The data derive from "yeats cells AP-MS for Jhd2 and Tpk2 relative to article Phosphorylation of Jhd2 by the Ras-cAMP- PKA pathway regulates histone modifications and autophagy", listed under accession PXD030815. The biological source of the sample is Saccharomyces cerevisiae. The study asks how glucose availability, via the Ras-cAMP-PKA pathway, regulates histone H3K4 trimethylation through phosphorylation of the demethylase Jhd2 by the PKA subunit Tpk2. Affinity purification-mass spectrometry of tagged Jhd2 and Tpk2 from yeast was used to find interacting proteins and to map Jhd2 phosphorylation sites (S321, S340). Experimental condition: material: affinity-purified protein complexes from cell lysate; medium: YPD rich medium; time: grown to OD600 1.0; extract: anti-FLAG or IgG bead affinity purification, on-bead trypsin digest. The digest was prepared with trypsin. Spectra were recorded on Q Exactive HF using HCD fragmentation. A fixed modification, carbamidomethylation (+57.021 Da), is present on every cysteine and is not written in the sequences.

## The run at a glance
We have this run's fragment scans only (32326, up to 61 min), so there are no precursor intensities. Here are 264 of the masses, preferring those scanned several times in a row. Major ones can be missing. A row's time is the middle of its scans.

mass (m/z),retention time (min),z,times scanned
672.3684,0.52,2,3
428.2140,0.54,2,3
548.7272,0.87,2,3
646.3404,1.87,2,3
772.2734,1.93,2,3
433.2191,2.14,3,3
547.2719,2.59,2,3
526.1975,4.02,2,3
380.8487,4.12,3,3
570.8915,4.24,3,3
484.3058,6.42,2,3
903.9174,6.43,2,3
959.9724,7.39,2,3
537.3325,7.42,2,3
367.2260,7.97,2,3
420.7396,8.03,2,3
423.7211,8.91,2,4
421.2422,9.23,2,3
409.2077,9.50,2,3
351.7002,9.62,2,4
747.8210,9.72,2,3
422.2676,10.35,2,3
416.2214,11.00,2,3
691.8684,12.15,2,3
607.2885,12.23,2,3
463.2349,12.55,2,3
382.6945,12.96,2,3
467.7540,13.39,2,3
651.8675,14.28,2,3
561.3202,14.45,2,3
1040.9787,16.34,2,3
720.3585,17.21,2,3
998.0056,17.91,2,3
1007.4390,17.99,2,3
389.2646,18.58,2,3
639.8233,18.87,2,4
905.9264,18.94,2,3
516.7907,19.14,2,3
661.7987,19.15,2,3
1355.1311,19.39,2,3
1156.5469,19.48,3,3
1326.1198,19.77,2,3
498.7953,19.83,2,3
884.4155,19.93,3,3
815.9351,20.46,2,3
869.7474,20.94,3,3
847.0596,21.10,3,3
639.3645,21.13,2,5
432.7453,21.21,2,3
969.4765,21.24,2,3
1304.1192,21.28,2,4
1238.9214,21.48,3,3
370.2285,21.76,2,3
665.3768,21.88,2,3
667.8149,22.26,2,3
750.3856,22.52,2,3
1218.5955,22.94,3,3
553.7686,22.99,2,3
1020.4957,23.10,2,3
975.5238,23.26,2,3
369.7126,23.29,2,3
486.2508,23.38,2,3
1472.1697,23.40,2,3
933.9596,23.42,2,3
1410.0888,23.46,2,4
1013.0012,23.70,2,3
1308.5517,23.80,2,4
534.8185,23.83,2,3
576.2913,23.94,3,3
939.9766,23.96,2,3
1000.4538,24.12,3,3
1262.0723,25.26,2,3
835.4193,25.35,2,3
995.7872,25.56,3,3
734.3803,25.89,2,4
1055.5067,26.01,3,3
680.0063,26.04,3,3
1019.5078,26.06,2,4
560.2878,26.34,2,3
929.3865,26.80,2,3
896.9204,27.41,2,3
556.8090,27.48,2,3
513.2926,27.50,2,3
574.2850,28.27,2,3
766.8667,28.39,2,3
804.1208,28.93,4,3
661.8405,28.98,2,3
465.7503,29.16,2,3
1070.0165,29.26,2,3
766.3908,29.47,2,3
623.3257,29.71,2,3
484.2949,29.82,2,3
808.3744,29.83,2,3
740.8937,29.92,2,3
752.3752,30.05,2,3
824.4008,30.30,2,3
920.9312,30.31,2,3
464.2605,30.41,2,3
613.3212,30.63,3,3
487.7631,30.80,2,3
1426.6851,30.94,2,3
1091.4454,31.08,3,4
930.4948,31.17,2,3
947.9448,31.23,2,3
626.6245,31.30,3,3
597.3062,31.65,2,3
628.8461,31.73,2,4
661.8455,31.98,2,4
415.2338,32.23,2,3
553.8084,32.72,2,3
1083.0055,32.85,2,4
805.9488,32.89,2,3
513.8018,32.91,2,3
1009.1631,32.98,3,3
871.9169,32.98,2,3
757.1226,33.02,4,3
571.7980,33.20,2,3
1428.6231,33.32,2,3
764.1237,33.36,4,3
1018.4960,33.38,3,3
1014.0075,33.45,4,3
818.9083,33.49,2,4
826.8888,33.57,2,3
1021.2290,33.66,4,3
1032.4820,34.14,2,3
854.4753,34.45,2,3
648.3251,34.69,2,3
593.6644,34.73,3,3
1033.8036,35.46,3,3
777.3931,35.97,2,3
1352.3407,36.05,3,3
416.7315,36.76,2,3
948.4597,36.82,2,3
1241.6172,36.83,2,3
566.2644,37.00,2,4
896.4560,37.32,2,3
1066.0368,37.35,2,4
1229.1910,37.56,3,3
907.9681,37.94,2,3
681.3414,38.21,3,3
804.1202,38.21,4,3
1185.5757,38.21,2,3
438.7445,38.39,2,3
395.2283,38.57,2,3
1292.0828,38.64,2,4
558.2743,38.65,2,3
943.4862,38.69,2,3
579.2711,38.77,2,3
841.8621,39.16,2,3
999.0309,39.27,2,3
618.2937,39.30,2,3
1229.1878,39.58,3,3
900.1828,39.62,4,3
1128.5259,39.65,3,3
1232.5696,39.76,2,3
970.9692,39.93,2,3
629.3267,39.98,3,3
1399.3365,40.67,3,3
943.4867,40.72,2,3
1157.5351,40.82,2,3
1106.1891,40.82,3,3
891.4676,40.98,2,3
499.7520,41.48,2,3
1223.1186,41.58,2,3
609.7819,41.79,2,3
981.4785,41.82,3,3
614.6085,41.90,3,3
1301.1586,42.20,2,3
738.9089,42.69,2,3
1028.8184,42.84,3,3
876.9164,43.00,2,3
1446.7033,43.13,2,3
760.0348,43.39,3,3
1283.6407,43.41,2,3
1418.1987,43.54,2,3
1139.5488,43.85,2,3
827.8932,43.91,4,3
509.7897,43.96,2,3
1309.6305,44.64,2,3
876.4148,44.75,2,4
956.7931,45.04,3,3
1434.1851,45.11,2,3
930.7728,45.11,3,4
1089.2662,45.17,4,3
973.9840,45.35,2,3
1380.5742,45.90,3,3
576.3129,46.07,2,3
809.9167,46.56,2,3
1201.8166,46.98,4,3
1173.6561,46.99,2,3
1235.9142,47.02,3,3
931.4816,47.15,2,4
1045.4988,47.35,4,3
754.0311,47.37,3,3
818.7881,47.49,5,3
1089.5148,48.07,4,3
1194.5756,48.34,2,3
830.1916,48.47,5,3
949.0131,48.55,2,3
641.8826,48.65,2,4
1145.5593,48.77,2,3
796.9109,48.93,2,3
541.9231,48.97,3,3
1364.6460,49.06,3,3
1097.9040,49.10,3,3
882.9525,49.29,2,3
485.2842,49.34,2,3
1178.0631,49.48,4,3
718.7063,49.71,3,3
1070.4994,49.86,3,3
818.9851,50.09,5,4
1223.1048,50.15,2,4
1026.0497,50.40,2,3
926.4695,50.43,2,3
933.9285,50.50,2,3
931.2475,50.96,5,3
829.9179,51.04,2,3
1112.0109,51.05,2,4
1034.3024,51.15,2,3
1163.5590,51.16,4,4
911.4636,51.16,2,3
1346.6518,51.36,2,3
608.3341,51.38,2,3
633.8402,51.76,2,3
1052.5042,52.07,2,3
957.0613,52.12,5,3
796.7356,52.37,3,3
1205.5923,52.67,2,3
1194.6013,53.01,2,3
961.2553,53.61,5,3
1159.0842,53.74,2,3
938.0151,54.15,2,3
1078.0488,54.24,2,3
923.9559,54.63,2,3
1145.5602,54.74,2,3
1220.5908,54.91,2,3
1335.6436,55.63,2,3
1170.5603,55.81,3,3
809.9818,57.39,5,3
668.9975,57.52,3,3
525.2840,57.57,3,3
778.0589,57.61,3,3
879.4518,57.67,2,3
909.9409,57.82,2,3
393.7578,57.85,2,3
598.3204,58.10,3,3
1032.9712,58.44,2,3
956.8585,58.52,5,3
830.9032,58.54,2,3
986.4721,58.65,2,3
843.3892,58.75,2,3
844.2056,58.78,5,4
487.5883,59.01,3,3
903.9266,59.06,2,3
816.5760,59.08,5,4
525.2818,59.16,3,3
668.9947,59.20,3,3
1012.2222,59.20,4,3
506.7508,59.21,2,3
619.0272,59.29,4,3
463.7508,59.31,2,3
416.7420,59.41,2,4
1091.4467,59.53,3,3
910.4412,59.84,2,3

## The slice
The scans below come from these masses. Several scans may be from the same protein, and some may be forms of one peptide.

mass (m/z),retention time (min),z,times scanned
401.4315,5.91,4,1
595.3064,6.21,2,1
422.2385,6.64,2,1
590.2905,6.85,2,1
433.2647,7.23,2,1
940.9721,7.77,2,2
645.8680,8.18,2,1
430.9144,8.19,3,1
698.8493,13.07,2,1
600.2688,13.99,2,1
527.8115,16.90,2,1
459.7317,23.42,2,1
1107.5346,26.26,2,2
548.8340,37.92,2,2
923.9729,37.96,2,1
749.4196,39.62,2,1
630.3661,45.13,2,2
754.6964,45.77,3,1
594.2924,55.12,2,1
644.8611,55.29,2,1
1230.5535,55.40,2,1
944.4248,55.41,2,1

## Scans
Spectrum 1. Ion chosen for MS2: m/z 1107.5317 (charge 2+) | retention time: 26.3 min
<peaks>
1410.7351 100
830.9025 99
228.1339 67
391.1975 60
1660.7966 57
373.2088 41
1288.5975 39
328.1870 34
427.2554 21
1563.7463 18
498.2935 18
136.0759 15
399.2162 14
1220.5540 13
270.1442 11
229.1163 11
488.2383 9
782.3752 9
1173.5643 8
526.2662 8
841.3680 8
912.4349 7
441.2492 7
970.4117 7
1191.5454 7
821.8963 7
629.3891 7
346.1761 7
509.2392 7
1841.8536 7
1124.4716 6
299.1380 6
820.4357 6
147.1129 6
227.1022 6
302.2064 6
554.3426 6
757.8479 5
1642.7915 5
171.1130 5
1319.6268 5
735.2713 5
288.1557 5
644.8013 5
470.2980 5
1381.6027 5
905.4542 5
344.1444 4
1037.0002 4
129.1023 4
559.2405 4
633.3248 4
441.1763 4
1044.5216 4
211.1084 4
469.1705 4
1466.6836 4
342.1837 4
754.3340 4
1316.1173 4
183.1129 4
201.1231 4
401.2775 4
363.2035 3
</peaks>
Leading candidate: LNYYPPFVLHESHEDPEK
Confidence: 0.99
Protein: Respiratory growth induced protein 1 (RGI1, P40043)
Peak annotations: 129.1023 is y1-18, 136.0759 is Imm-Y, 147.1129 is y1, 211.1084 is b2-17, 227.1022 is int. PE, 228.1339 is b2, 342.1837 is int. PPF, 363.2035 is a3, 373.2088 is y3, 391.1975 is b3, 441.1763 is int. NYY, 441.2492 is int. PPFV, 469.1705 is int. SHED, 488.2383 is y4, 754.3340 is y6, 782.3752 is y13^2, 821.8963 is y14-18^2, 830.9025 is y14^2, 841.3680 is y7, 912.4349 is y15^2, 970.4117 is y8, 1220.5540 is y10, 1319.6268 is y11, 1466.6836 is y12, 1563.7463 is y13, 1642.7915 is y14-18, 1660.7966 is y14, 1841.8536 is b15

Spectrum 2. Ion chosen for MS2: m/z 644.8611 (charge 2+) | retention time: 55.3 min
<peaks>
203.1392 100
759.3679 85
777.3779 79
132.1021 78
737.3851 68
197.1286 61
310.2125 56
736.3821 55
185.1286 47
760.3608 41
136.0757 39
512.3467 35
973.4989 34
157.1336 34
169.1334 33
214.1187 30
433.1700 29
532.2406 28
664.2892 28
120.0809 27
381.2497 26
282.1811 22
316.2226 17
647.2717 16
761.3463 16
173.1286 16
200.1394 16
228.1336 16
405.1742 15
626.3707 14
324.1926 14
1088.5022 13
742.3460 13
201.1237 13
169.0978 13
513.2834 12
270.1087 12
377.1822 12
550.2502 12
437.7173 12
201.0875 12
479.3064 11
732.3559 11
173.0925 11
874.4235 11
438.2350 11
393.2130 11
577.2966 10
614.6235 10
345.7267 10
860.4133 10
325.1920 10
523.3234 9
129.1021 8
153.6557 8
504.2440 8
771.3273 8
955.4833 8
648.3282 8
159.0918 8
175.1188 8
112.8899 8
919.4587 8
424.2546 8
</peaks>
Leading candidate: EASYVNIPVIAL
Confidence: 0.99
Protein: Small ribosomal subunit protein uS2B (RPS0B, P46654) (or a close relative)
Peak annotations: 132.1021 is y1, 136.0757 is Imm-Y, 169.1334 is int. PV-28, 173.0925 is a2, 185.1286 is y2-18, 197.1286 is int. PV, 200.1394 is int. NI-28, 201.0875 is b2, 203.1392 is y2, 214.1187 is int. VN, 228.1336 is int. NI, 270.1087 is b3-18, 310.2125 is int. IPV, 316.2226 is y3, 377.1822 is int. YVN, 381.2497 is int. PVIA, 424.2546 is int. VNIP, 433.1700 is b4-18, 512.3467 is y5, 532.2406 is b5-18, 550.2502 is b5, 647.2717 is b6-17, 664.2892 is b6, 759.3679 is b7-18, 777.3779 is b7, 874.4235 is b8, 955.4833 is b9-18, 973.4989 is b9

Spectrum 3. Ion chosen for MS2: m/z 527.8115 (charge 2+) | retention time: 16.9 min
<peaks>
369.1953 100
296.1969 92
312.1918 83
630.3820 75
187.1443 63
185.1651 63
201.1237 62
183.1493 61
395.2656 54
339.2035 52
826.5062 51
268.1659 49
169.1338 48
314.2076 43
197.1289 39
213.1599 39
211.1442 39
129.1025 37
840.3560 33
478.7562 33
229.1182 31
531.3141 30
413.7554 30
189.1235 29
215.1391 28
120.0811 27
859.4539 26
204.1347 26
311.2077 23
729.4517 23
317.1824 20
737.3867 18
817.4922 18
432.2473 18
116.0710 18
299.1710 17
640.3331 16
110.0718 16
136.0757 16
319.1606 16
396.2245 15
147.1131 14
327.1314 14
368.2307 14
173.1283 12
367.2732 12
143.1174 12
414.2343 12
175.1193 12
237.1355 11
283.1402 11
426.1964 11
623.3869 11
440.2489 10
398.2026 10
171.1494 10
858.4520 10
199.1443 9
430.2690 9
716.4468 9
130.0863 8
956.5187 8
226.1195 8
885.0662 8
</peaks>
Leading candidate: VEPVVVIDGK
Confidence: 0.99
Protein: Large ribosomal subunit protein uL13A (RPL16A, P26784)
Peak annotations: 129.1025 is y1-18, 130.0863 is y1-17, 147.1131 is y1, 201.1237 is a2, 204.1347 is y2, 229.1182 is b2, 296.1969 is int. PVV, 319.1606 is y3, 395.2656 is int. PVVV, 413.7554 is y8^2, 414.2343 is y4-18, 432.2473 is y4, 531.3141 is y5, 630.3820 is y6, 729.4517 is y7, 826.5062 is y8

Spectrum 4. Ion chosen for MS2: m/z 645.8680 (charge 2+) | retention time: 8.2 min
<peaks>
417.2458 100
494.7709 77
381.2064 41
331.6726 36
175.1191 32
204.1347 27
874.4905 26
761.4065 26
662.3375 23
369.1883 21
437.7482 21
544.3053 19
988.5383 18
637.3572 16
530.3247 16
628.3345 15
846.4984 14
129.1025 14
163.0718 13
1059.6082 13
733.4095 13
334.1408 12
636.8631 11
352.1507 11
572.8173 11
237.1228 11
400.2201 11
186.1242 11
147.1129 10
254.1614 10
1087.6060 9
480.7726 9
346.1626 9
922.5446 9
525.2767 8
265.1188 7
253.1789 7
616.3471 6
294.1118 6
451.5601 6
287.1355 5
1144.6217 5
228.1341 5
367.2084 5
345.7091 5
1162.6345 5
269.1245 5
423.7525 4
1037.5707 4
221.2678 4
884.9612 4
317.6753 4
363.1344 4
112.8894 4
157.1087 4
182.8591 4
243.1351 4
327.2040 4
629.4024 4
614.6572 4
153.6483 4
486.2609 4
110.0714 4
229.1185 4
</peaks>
Leading candidate: RPDGVHVINVGK
Confidence: 0.99
Protein: Small ribosomal subunit protein uS2B (RPS0B, P46654) (or a close relative)
Peak annotations: 110.0714 is Imm-H, 129.1025 is y1-18, 147.1129 is y1, 186.1242 is y2-18, 204.1347 is y2, 228.1341 is int. IN, 254.1614 is b2, 327.2040 is int. VIN, 331.6726 is b6^2, 369.1883 is b3, 381.2064 is b7^2, 400.2201 is y4-17, 417.2458 is y4, 437.7482 is b8^2, 486.2609 is b9-17^2, 494.7709 is b9^2, 525.2767 is b5, 530.3247 is y5, 544.3053 is b10^2, 572.8173 is b11^2, 629.4024 is y6, 636.8631 is precursor-18^2, 637.3572 is precursor-17^2, 662.3375 is b6, 733.4095 is a7, 761.4065 is b7, 846.4984 is a8, 874.4905 is b8, 922.5446 is y9, 988.5383 is b9, 1037.5707 is y10, 1059.6082 is a10, 1087.6060 is b10, 1144.6217 is b11

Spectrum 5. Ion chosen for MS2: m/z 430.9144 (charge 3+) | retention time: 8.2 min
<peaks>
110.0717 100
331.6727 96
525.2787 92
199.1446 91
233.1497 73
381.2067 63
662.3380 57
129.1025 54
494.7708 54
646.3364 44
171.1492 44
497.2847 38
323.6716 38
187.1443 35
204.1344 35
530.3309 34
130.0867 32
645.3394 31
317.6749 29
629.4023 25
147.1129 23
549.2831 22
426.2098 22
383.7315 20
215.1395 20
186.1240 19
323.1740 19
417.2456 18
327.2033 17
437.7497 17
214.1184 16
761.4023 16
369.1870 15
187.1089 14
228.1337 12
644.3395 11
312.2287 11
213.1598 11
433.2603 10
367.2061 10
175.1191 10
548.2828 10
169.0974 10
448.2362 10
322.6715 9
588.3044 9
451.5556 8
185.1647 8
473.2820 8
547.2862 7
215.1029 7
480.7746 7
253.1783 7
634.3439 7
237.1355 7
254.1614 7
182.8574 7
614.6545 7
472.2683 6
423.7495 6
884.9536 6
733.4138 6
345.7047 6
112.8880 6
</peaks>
Same neutral mass as scan 4, at another charge and at about the same time. Shared peaks include scan 4's b7^2, b8^2, b9^2, y1, y2, y4, y5 and y6.
Leading candidate: RPDGVHVINVGK
Confidence: 0.99
Protein: Small ribosomal subunit protein uS2B (RPS0B, P46654) (or a close relative)
Peak annotations: 110.0717 is Imm-H, 129.1025 is y1-18, 130.0867 is y1-17, 147.1129 is y1, 185.1647 is int. VI-28, 186.1240 is y2-18, 187.1089 is y2-17, 204.1344 is y2, 213.1598 is int. VI, 214.1184 is int. NV, 228.1337 is int. IN, 237.1355 is b2-17, 254.1614 is b2, 327.2033 is int. VIN, 331.6727 is b6^2, 369.1870 is b3, 381.2067 is b7^2, 383.7315 is y7^2, 417.2456 is y4, 426.2098 is b4, 437.7497 is b8^2, 494.7708 is b9^2, 497.2847 is a5, 525.2787 is b5, 530.3309 is y5, 629.4023 is y6, 634.3439 is a6, 662.3380 is b6, 733.4138 is a7, 761.4023 is b7

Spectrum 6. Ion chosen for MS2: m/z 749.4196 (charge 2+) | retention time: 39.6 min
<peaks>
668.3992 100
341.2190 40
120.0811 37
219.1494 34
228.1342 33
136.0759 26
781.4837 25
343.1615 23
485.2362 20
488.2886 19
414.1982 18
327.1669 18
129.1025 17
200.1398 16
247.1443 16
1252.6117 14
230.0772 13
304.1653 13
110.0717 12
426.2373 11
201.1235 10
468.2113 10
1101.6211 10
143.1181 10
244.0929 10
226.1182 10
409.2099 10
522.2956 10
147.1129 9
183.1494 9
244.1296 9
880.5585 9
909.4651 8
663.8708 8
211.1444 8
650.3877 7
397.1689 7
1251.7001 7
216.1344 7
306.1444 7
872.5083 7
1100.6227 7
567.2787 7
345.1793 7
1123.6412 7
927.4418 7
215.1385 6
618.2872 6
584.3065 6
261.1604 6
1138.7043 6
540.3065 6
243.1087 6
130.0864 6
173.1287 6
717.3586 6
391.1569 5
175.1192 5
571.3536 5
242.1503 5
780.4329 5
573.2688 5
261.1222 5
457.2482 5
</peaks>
Leading candidate: VFGADQVIPPDVLK
Confidence: 0.99
Protein: LAS seventeen-binding protein 3 (LSB3, P43603)
Peak annotations: 120.0811 is Imm-F, 129.1025 is y1-18, 130.0864 is y1-17, 147.1129 is y1, 219.1494 is a2, 244.0929 is int. GAD, 247.1443 is b2, 304.1653 is b3, 341.2190 is int. QVI, 343.1615 is int. DQV, 409.2099 is int. PPDV, 414.1982 is int. ADQV, 522.2956 is int. PPDVL, 571.3536 is y5, 618.2872 is b6, 650.3877 is y6-18, 668.3992 is y6, 717.3586 is b7, 781.4837 is y7, 880.5585 is y8, 1123.6412 is y10, 1251.7001 is y12

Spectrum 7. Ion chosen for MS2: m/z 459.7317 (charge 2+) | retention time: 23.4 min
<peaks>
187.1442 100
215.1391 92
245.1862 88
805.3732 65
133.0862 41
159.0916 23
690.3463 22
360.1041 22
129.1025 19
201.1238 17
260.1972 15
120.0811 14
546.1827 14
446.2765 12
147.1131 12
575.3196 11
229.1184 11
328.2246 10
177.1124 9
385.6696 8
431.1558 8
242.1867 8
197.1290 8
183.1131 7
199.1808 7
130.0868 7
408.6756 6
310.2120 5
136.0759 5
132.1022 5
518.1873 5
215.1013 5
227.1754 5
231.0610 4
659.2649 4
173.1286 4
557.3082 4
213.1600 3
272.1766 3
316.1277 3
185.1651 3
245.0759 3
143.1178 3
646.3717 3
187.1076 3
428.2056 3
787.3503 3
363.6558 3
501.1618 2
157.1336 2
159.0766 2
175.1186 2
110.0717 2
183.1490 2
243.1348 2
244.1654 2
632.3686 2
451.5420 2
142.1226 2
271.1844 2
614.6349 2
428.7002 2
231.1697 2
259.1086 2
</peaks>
Leading candidate: IDDEWLK
Confidence: 0.99
Protein: Nuclear localization sequence-binding protein (NSR1, P27476)
Peak annotations: 129.1025 is y1-18, 130.0868 is y1-17, 147.1131 is y1, 159.0916 is Imm-W, 201.1238 is a2, 229.1184 is b2, 242.1867 is y2-18, 260.1972 is y2, 360.1041 is int. DDE, 431.1558 is int. DEW, 446.2765 is y3, 546.1827 is int. DDEW, 557.3082 is y4-18, 575.3196 is y4, 659.2649 is b5, 690.3463 is y5, 805.3732 is y6

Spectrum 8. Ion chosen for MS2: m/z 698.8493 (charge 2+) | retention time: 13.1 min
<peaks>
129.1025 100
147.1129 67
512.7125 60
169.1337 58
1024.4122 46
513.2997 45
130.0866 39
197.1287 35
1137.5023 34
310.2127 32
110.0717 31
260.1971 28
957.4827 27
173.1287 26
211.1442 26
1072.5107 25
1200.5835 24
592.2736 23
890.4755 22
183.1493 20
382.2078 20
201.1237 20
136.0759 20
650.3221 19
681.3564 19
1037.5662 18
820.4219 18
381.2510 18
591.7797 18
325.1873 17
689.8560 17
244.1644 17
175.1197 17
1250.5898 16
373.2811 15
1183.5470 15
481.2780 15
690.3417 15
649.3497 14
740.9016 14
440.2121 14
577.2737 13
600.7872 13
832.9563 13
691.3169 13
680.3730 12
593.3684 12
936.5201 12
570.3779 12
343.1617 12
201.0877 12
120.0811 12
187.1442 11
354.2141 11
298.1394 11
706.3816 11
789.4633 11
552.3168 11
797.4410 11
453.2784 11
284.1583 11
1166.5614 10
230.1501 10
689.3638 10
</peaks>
Leading candidate: PVQDHNSMDLLK
Confidence: 0.99
Protein: Actin-related protein 2/3 complex subunit 3 (ARC18, Q05933)
Peak annotations: 110.0717 is Imm-H, 129.1025 is y1-18, 130.0866 is y1-17, 147.1129 is y1, 169.1337 is a2, 197.1287 is b2, 260.1971 is y2, 325.1873 is b3, 343.1617 is int. VQD, 373.2811 is y3, 440.2121 is b4, 512.7125 is b9^2, 577.2737 is b5, 591.7797 is y10-18^2, 592.2736 is y10-17^2, 600.7872 is y10^2, 650.3221 is y11^2, 690.3417 is precursor-17^2, 691.3169 is b6, 706.3816 is y6, 820.4219 is y7, 957.4827 is y8, 1024.4122 is b9, 1072.5107 is y9, 1137.5023 is b10, 1183.5470 is y10-17, 1250.5898 is b11

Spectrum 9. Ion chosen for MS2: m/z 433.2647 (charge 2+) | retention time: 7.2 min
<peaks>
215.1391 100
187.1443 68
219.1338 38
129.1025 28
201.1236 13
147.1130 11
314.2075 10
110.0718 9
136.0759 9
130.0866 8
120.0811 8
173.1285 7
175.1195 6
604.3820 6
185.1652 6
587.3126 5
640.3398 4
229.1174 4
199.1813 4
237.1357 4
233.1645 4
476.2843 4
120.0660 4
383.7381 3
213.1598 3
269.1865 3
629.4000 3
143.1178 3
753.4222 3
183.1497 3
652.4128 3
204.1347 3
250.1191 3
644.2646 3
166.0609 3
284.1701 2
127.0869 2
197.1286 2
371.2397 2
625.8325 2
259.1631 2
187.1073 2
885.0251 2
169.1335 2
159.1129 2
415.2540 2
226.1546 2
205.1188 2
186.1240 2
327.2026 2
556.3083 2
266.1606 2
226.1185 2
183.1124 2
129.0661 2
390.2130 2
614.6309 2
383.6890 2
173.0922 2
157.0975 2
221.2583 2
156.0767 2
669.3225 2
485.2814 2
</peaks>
Relative to scan 5, this peptide measures about 425.21 Da lighter. Shared peaks include scan 5's y1, y2 and y6. Moved by the same mass: scan 5's b6 to 237.1357 (b2 here).
Leading candidate: VHVINVGK
Confidence: 0.55
Protein: Small ribosomal subunit protein uS2B (RPS0B, P46654) (or a close relative), if the peptide is right
Peak annotations: 110.0718 is Imm-H, 129.1025 is y1-18, 130.0866 is y1-17, 147.1130 is y1, 186.1240 is y2-18, 187.1073 is y2-17, 204.1347 is y2, 237.1357 is b2, 629.4000 is y6

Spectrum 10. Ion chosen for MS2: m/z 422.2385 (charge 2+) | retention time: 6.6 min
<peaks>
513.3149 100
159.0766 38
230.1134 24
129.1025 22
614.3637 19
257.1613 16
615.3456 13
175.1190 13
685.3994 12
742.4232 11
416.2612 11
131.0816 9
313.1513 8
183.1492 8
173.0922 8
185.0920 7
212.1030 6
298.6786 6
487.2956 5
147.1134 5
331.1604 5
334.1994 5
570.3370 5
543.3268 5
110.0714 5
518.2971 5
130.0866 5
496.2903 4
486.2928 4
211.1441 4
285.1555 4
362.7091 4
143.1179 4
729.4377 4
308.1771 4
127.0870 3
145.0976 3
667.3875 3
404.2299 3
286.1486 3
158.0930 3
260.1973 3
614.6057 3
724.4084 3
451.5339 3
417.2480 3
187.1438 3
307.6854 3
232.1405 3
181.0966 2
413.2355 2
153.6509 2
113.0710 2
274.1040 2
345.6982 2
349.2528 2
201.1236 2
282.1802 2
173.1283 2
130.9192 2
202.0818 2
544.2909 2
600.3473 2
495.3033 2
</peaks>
Leading candidate: TGATPIAGR
Confidence: 0.99
Protein: Small ribosomal subunit protein uS2B (RPS0B, P46654) (or a close relative)
Peak annotations: 131.0816 is a2, 145.0976 is int. AT-28, 158.0930 is y1-17, 159.0766 is b2, 173.0922 is int. AT, 175.1190 is y1, 183.1492 is int. PI-28, 211.1441 is int. PI, 212.1030 is b3-18, 230.1134 is b3, 232.1405 is y2, 257.1613 is y5^2, 282.1802 is int. PIA, 286.1486 is y3-17, 298.6786 is y6-18^2, 307.6854 is y6^2, 313.1513 is b4-18, 331.1604 is b4, 334.1994 is y7-18^2, 362.7091 is y8-18^2, 413.2355 is precursor-18^2, 416.2612 is y4, 496.2903 is y5-17, 513.3149 is y5, 614.3637 is y6, 667.3875 is y7-18, 685.3994 is y7, 724.4084 is y8-18, 742.4232 is y8

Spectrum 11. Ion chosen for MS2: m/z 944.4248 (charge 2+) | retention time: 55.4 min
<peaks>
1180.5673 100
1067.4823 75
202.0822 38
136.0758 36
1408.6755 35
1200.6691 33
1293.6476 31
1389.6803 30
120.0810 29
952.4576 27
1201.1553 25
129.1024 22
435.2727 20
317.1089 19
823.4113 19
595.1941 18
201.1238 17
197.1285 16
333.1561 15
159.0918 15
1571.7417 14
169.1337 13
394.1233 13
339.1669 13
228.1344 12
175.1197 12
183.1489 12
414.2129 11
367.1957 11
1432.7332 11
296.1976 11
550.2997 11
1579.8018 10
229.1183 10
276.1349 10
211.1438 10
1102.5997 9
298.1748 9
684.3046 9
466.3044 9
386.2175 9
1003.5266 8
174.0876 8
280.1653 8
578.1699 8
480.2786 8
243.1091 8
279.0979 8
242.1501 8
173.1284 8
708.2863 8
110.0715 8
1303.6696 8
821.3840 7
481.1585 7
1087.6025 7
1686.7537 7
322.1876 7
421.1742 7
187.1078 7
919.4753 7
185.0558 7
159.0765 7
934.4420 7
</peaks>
Leading candidate: NSDYDIIDECLDLFR
Confidence: 0.99
Protein: Actin-related protein 2/3 complex subunit 3 (ARC18, Q05933)
Peak annotations: 120.0810 is Imm-F, 136.0758 is Imm-Y, 174.0876 is a2, 175.1197 is y1, 185.0558 is b2-17, 201.1238 is int. DI-28, 202.0822 is b2, 229.1183 is int. DI, 279.0979 is int. DY, 317.1089 is b3, 322.1876 is y2, 394.1233 is int. DYD, 435.2727 is y3, 481.1585 is int. SDYD, 550.2997 is y4, 578.1699 is b5-17, 595.1941 is b5, 708.2863 is b6, 823.4113 is y6, 934.4420 is y7-18, 952.4576 is y7, 1067.4823 is y8, 1180.5673 is y9, 1293.6476 is y10, 1408.6755 is y11, 1571.7417 is y12, 1686.7537 is y13

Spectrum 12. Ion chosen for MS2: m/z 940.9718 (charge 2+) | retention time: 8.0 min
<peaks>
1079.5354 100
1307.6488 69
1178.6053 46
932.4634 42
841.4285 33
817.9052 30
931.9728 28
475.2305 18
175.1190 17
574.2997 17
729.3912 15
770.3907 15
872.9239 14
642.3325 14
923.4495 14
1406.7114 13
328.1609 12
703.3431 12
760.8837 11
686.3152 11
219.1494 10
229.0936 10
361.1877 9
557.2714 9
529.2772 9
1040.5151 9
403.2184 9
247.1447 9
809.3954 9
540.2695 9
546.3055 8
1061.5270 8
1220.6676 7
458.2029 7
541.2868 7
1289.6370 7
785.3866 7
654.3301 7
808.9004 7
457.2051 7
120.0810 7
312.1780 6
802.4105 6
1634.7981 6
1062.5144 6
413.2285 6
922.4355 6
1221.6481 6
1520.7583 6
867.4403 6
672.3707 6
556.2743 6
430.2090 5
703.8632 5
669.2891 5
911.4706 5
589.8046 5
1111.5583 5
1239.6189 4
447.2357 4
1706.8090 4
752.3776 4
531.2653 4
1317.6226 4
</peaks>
Leading candidate: FVNNVEVHTAQTQTHR
Confidence: 0.99
Peak annotations: 120.0810 is Imm-F, 175.1190 is y1, 219.1494 is a2, 229.0936 is int. NN, 247.1447 is b2, 312.1780 is y2, 328.1609 is int. VNN, 361.1877 is b3, 413.2285 is y3, 447.2357 is a4, 457.2051 is int. NNVE, 458.2029 is b4-17, 475.2305 is b4, 531.2653 is y9-18^2, 540.2695 is y9^2, 541.2868 is y4, 546.3055 is a5, 557.2714 is b5-17, 574.2997 is b5, 589.8046 is y10^2, 642.3325 is y5, 654.3301 is y11^2, 686.3152 is b6-17, 703.3431 is b6, 703.8632 is y12^2, 752.3776 is y6-18, 760.8837 is y13^2, 770.3907 is y6, 785.3866 is b14^2, 802.4105 is b7, 808.9004 is y14-18^2, 809.3954 is y14-17^2, 817.9052 is y14^2, 841.4285 is y7, 867.4403 is y15^2, 922.4355 is b8-17, 931.9728 is precursor-18^2, 932.4634 is precursor-17^2, 1040.5151 is b9, 1061.5270 is y9-18, 1062.5144 is y9-17, 1079.5354 is y9, 1111.5583 is b10, 1178.6053 is y10, 1239.6189 is b11, 1289.6370 is y11-18, 1307.6488 is y11, 1406.7114 is y12, 1520.7583 is y13, 1634.7981 is y14

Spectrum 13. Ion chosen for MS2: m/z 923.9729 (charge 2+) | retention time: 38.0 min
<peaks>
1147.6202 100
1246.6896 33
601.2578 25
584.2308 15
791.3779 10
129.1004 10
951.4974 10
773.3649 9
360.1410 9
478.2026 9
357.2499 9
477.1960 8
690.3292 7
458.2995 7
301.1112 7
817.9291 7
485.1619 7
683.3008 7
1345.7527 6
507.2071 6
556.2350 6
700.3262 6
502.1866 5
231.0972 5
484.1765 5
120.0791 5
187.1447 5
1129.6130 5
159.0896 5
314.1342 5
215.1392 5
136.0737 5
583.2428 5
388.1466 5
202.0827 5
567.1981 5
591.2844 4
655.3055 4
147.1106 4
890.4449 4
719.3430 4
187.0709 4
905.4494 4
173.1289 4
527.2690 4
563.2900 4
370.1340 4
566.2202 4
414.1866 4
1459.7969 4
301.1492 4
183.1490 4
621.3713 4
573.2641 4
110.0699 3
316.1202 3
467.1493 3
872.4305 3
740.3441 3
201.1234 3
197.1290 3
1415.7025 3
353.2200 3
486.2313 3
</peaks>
Leading candidate: DANSNVVPVGCLYTPLK
Confidence: 0.99
Protein: Protein transport protein SEC23 (SEC23, P15303)
Peak annotations: 136.0737 is Imm-Y, 147.1106 is y1, 187.0709 is b2, 197.1290 is int. VP, 202.0827 is int. NS, 301.1112 is b3, 301.1492 is int. SNV, 353.2200 is int. VPVG, 357.2499 is y3, 370.1340 is b4-18, 388.1466 is b4, 458.2995 is y4, 484.1765 is b5-18, 485.1619 is b5-17, 502.1866 is b5, 573.2641 is a6, 583.2428 is b6-18, 584.2308 is b6-17, 601.2578 is b6, 683.3008 is b7-17, 690.3292 is int. PVGCLY, 700.3262 is b7, 951.4974 is y8, 1129.6130 is y10-18, 1147.6202 is y10, 1246.6896 is y11, 1345.7527 is y12, 1459.7969 is y13

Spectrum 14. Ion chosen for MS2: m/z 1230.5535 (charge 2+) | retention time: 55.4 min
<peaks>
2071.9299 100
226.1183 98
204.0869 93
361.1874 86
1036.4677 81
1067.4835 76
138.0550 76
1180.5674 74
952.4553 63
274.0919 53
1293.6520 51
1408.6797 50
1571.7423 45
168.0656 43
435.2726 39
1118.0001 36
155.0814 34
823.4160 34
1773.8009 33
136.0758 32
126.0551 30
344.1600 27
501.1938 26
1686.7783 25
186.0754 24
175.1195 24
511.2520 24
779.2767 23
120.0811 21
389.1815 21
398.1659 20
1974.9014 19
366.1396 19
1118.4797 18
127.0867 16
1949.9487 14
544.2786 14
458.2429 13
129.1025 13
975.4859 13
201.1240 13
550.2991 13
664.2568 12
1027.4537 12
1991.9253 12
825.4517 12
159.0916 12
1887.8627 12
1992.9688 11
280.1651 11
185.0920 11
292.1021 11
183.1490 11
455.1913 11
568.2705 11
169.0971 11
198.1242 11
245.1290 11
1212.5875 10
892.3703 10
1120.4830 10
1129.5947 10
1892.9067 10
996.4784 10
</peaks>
Relative to scan 11, this peptide measures about 572.26 Da heavier. Shared peaks include scan 11's y6, y7, y8, y9, y10, y11, y12 and y13.
Leading candidate: GPAYPSNSDYDIIDECLDLFR
Confidence: 0.99
Protein: Actin-related protein 2/3 complex subunit 3 (ARC18, Q05933)
Peak annotations: 120.0811 is Imm-F, 127.0867 is a2, 136.0758 is Imm-Y, 155.0814 is b2, 169.0971 is int. PA, 175.1195 is y1, 185.0920 is int. PS, 198.1242 is a3, 226.1183 is b3, 361.1874 is a4, 389.1815 is b4, 435.2726 is y3, 501.1938 is int. PSNSD, 550.2991 is y4, 664.2568 is int. PSNSDY, 823.4160 is y6, 952.4553 is y7, 1027.4537 is y17-18^2, 1036.4677 is y17^2, 1067.4835 is y8, 1118.0001 is y18^2, 1180.5674 is y9, 1293.6520 is y10, 1408.6797 is y11, 1571.7423 is y12, 1686.7783 is y13, 1773.8009 is y14, 2071.9299 is y17

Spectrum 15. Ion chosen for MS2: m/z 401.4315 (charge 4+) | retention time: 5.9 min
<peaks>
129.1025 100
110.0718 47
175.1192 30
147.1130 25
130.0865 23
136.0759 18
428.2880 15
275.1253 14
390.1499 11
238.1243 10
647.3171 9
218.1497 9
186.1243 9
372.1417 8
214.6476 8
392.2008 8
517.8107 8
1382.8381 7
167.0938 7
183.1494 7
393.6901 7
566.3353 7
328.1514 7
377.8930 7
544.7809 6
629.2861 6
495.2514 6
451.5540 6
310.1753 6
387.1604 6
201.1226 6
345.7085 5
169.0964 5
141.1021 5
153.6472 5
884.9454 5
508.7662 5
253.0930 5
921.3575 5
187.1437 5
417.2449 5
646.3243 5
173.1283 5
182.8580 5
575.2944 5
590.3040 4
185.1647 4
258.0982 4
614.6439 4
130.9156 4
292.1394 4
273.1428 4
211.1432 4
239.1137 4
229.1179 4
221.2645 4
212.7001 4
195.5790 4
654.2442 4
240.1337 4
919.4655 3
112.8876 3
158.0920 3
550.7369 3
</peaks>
Leading candidate: HHDIDSDHAQHYK
Confidence: 0.99
Protein: Protein transport protein SEC23 (SEC23, P15303)
Peak annotations: 110.0718 is Imm-H, 129.1025 is y1-18, 130.0865 is y1-17, 136.0759 is Imm-Y, 147.1130 is y1, 195.5790 is b3^2, 275.1253 is b2, 310.1753 is y2, 372.1417 is b3-18, 390.1499 is b3, 392.2008 is y6^2, 550.7369 is y9^2, 575.2944 is y4, 646.3243 is y5

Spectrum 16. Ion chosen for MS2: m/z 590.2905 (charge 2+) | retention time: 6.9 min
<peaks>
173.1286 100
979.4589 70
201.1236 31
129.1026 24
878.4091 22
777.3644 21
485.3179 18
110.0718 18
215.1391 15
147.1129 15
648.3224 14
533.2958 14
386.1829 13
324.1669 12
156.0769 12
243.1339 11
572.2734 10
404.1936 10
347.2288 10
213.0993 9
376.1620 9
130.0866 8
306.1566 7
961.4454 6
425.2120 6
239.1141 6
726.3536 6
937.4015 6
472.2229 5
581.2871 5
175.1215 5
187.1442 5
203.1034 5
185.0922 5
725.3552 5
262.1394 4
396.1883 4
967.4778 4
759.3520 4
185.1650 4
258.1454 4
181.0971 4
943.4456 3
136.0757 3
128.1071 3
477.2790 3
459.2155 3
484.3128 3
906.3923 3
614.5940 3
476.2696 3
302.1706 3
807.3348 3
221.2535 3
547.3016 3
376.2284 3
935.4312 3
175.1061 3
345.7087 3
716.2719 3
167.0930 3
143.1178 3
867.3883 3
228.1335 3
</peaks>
Leading candidate: TVTTEDGETVK
Confidence: 0.99
Protein: Respiratory growth induced protein 1 (RGI1, P40043)
Peak annotations: 129.1026 is y1-18, 130.0866 is y1-17, 147.1129 is y1, 173.1286 is a2, 175.1061 is int. TT-28, 185.0922 is int. TT-18, 201.1236 is b2, 203.1034 is int. TT, 258.1454 is y5-18^2, 302.1706 is b3, 347.2288 is y3, 476.2696 is y4, 533.2958 is y5, 581.2871 is precursor-18^2, 648.3224 is y6, 759.3520 is y7-18, 777.3644 is y7, 878.4091 is y8, 961.4454 is y9-18, 979.4589 is y9

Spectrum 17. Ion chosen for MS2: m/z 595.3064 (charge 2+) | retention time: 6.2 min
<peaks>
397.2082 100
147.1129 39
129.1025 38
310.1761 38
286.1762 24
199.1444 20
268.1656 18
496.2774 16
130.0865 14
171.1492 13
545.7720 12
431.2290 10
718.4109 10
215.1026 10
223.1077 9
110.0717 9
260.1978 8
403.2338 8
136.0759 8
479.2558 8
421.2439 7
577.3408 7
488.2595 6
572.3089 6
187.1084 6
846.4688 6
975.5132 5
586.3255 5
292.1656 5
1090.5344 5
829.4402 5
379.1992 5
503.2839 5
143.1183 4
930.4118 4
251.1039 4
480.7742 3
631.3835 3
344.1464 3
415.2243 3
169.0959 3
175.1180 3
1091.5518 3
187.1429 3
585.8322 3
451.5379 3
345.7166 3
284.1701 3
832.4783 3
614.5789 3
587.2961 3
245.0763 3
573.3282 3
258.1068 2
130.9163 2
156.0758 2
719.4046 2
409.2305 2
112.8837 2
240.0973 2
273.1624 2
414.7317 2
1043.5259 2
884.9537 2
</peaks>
Leading candidate: VDEQSKNELK
Confidence: 0.99
Protein: Small ribosomal subunit protein uS9A (RPS16A, P0CX51)
Peak annotations: 129.1025 is y1-18, 130.0865 is y1-17, 147.1129 is y1, 187.1084 is a2, 215.1026 is b2, 260.1978 is y2, 344.1464 is b3, 414.7317 is y7-18^2, 415.2243 is y7-17^2, 479.2558 is y8-18^2, 488.2595 is y8^2, 503.2839 is y4, 545.7720 is y9^2, 631.3835 is y5, 718.4109 is y6, 829.4402 is y7-17, 846.4688 is y7, 930.4118 is b8, 975.5132 is y8, 1090.5344 is y9

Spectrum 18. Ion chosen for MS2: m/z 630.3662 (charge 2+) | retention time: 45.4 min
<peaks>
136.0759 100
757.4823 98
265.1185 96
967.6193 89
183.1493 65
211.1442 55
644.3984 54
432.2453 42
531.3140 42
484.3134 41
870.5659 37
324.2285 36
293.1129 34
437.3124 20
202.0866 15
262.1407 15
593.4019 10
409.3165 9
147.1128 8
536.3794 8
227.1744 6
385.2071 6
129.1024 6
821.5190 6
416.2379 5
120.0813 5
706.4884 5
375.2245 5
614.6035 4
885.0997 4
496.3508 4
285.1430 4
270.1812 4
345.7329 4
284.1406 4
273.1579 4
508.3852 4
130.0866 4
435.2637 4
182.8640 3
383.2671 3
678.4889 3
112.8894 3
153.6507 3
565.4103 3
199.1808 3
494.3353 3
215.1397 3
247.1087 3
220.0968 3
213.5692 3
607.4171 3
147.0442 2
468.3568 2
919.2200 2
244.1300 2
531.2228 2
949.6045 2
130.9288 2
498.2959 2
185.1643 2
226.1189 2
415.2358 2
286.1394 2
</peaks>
Leading candidate: YEPLLLVGLDK
Confidence: 0.99
Protein: Small ribosomal subunit protein uS9A (RPS16A, P0CX51)
Peak annotations: 129.1024 is y1-18, 130.0866 is y1-17, 136.0759 is Imm-Y, 147.1128 is y1, 183.1493 is int. PL-28, 199.1808 is int. LL-28, 211.1442 is int. PL, 227.1744 is int. LL, 244.1300 is y2-18, 262.1407 is y2, 265.1185 is a2, 270.1812 is int. LVG, 286.1394 is int. GLD, 293.1129 is b2, 324.2285 is int. PLL, 375.2245 is y3, 383.2671 is int. LLVG, 385.2071 is int. VGLD, 432.2453 is y4, 437.3124 is int. PLLL, 484.3134 is y9^2, 531.3140 is y5, 536.3794 is int. PLLLV, 593.4019 is int. PLLLVG, 644.3984 is y6, 757.4823 is y7, 870.5659 is y8, 949.6045 is y9-18, 967.6193 is y9

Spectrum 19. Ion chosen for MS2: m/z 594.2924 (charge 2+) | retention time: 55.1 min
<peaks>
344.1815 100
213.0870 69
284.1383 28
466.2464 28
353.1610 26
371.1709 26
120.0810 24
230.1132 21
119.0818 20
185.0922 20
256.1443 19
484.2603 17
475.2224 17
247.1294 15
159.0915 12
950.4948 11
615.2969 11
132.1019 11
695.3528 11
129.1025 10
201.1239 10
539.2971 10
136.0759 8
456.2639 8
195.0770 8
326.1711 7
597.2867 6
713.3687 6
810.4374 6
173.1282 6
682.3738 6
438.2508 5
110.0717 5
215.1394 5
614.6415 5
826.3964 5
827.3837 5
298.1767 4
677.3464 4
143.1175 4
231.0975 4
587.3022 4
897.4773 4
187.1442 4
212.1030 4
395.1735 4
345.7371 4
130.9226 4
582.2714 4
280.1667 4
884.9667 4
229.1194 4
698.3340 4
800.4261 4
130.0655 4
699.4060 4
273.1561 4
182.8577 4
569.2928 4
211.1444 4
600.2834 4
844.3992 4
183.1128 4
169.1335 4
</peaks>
Leading candidate: TQPWSIMPDL
Confidence: 0.99
Protein: Small ribosomal subunit protein uS2B (RPS0B, P46654) (or a close relative)
Peak annotations: 132.1019 is y1, 159.0915 is Imm-W, 173.1282 is int. SI-28, 183.1128 is int. SI-18, 201.1239 is int. SI, 212.1030 is b2-18, 213.0870 is b2-17, 229.1194 is y2-18, 230.1132 is b2, 247.1294 is y2, 256.1443 is int. PW-28, 284.1383 is int. PW, 326.1711 is y3-18, 344.1815 is y3, 353.1610 is int. PWS-18, 371.1709 is int. PWS, 475.2224 is y4, 582.2714 is b5-18, 600.2834 is b5, 615.2969 is int. PWSIM, 695.3528 is b6-18, 713.3687 is b6, 826.3964 is b7-18, 827.3837 is b7-17, 844.3992 is b7

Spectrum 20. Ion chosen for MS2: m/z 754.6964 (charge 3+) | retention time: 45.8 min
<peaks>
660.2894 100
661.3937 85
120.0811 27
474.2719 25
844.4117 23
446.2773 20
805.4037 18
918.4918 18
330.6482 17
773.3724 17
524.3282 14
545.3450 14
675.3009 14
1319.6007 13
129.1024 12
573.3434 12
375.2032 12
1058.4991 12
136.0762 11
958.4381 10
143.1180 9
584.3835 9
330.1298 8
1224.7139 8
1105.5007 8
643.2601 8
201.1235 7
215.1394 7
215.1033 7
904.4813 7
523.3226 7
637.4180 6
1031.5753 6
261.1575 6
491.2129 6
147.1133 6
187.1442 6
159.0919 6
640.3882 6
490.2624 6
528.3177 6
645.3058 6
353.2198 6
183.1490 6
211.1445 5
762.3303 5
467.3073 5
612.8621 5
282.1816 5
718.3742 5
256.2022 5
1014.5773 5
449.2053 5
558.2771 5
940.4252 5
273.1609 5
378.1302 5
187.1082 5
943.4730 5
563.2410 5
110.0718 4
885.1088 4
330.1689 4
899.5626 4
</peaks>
Leading candidate: LTDLDSPSEFVDVAIPCNNR
Confidence: 0.99
Protein: Small ribosomal subunit protein uS2B (RPS0B, P46654) (or a close relative)
Peak annotations: 120.0811 is Imm-F, 187.1442 is a2, 215.1394 is b2, 282.1816 is int. AIP, 330.1689 is b3, 330.6482 is y5^2, 491.2129 is int. EFVD, 558.2771 is b5, 563.2410 is y4, 643.2601 is y5-17, 645.3058 is b6, 660.2894 is y5, 675.3009 is int. PSEFVD, 773.3724 is y6, 844.4117 is y7, 940.4252 is b9-18, 943.4730 is y8, 958.4381 is b9, 1058.4991 is y9, 1105.5007 is b10, 1319.6007 is b12

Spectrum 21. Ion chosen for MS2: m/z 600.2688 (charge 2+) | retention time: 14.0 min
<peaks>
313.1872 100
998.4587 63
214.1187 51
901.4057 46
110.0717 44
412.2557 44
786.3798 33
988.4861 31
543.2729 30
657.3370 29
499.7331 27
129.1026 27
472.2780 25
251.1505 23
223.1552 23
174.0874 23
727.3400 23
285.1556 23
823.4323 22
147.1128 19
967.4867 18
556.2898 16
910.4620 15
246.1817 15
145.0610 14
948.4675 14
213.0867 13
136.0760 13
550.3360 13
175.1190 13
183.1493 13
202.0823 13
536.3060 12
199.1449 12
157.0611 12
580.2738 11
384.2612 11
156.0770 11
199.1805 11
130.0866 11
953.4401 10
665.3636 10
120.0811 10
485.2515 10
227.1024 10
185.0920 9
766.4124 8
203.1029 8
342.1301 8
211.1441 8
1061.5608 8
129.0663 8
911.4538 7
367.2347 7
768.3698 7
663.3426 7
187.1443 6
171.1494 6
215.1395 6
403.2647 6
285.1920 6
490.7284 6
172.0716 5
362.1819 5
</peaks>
Leading candidate: NSPDETAFYR
Confidence: 0.99
Protein: Protein transport protein SEC23 (SEC23, P15303)
Peak annotations: 120.0811 is Imm-F, 136.0760 is Imm-Y, 174.0874 is a2, 175.1190 is y1, 202.0823 is b2, 342.1301 is int. PDE, 485.2515 is y3, 490.7284 is y8-18^2, 499.7331 is y8^2, 556.2898 is y4, 657.3370 is y5, 768.3698 is y6-18, 786.3798 is y6, 901.4057 is y7, 998.4587 is y8

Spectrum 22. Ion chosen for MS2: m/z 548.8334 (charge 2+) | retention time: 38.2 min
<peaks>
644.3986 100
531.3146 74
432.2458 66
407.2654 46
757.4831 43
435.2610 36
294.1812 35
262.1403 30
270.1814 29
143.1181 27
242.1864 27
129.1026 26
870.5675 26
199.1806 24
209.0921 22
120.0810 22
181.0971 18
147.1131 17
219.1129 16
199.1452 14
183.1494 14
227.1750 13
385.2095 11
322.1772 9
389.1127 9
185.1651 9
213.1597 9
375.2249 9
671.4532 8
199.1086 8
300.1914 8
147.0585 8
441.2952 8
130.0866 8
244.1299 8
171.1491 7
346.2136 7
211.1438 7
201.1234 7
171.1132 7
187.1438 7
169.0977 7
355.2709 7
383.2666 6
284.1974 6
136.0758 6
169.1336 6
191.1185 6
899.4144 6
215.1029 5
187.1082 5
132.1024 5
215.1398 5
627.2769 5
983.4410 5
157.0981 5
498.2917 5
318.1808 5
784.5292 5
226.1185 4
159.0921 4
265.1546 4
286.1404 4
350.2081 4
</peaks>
Relative to scan 18, the neutral mass is about 163.07 Da lighter. Recurring here: scan 18's y1, y2, y3, y4, y5, y6, y7 and y8.
Leading candidate: EPLLLVGLDK
Confidence: 0.99
Protein: Small ribosomal subunit protein uS9A (RPS16A, P0CX51)
Peak annotations: 129.1026 is y1-18, 130.0866 is y1-17, 143.1181 is int. GL-28, 147.1131 is y1, 157.0981 is int. VG, 171.1132 is int. GL, 183.1494 is int. PL-28, 185.1651 is int. LV-28, 199.1086 is a2, 199.1806 is int. LL-28, 209.0921 is b2-18, 211.1438 is int. PL, 213.1597 is int. LV, 227.1750 is int. LL, 244.1299 is y2-18, 262.1403 is y2, 270.1814 is int. LVG, 286.1404 is int. GLD, 322.1772 is b3-18, 375.2249 is y3, 383.2666 is int. LLVG, 385.2095 is int. VGLD, 432.2458 is y4, 435.2610 is b4-18, 531.3146 is y5, 644.3986 is y6, 757.4831 is y7, 870.5675 is y8

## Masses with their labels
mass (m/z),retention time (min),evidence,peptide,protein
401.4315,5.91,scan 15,HHDIDSDHAQHYK,SEC23
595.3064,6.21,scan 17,VDEQSKNELK,RPS16A
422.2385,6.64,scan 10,TGATPIAGR,RPS0B (or a close relative)
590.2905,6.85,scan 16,TVTTEDGETVK,RGI1
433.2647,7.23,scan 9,VHVINVGK (uncertain),"RPS0B (or a close relative), if the peptide is right"
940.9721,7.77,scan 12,FVNNVEVHTAQTQTHR,-
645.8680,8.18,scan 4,RPDGVHVINVGK,RPS0B (or a close relative)
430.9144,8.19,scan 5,RPDGVHVINVGK,RPS0B (or a close relative)
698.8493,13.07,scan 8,PVQDHNSMDLLK,ARC18
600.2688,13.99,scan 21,NSPDETAFYR,SEC23
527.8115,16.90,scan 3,VEPVVVIDGK,RPL16A
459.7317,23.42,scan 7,IDDEWLK,NSR1
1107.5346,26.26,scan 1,LNYYPPFVLHESHEDPEK,RGI1
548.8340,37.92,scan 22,EPLLLVGLDK,RPS16A
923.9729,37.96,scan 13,DANSNVVPVGCLYTPLK,SEC23
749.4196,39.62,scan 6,VFGADQVIPPDVLK,LSB3
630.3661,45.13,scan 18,YEPLLLVGLDK,RPS16A
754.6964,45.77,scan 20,LTDLDSPSEFVDVAIPCNNR,RPS0B (or a close relative)
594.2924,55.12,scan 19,TQPWSIMPDL,RPS0B (or a close relative)
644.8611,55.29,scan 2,EASYVNIPVIAL,RPS0B (or a close relative)
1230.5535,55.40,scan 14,GPAYPSNSDYDIIDECLDLFR,ARC18
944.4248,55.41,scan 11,NSDYDIIDECLDLFR,ARC18

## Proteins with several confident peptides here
- Scans 1 and 16: 2 peptides of Respiratory growth induced protein 1 (RGI1, P40043). These scans cover residues 13-23 and 51-68 of its 161 residues.
- Scans 2, 4, 5, 10, 19 and 20: 5 peptides of Small ribosomal subunit protein uS2B (RPS0B, P46654). These scans cover residues 41-52, 93-101, 135-165 and 192-201 of its 252 residues. Each could also come from a close relative. Scan 9 may belong here too.
- Scans 8, 11 and 14: 3 peptides of Actin-related protein 2/3 complex subunit 3 (ARC18, Q05933). These scans cover residues 32-52 and 122-133 of its 178 residues.
- Scans 13, 15 and 21: 3 peptides of Protein transport protein SEC23 (SEC23, P15303). These scans cover residues 25-41, 311-323 and 601-610 of its 768 residues.
- Scans 17, 18 and 22: 3 peptides of Small ribosomal subunit protein uS9A (RPS16A, P0CX51). These scans cover residues 49-59 and 97-106 of its 143 residues.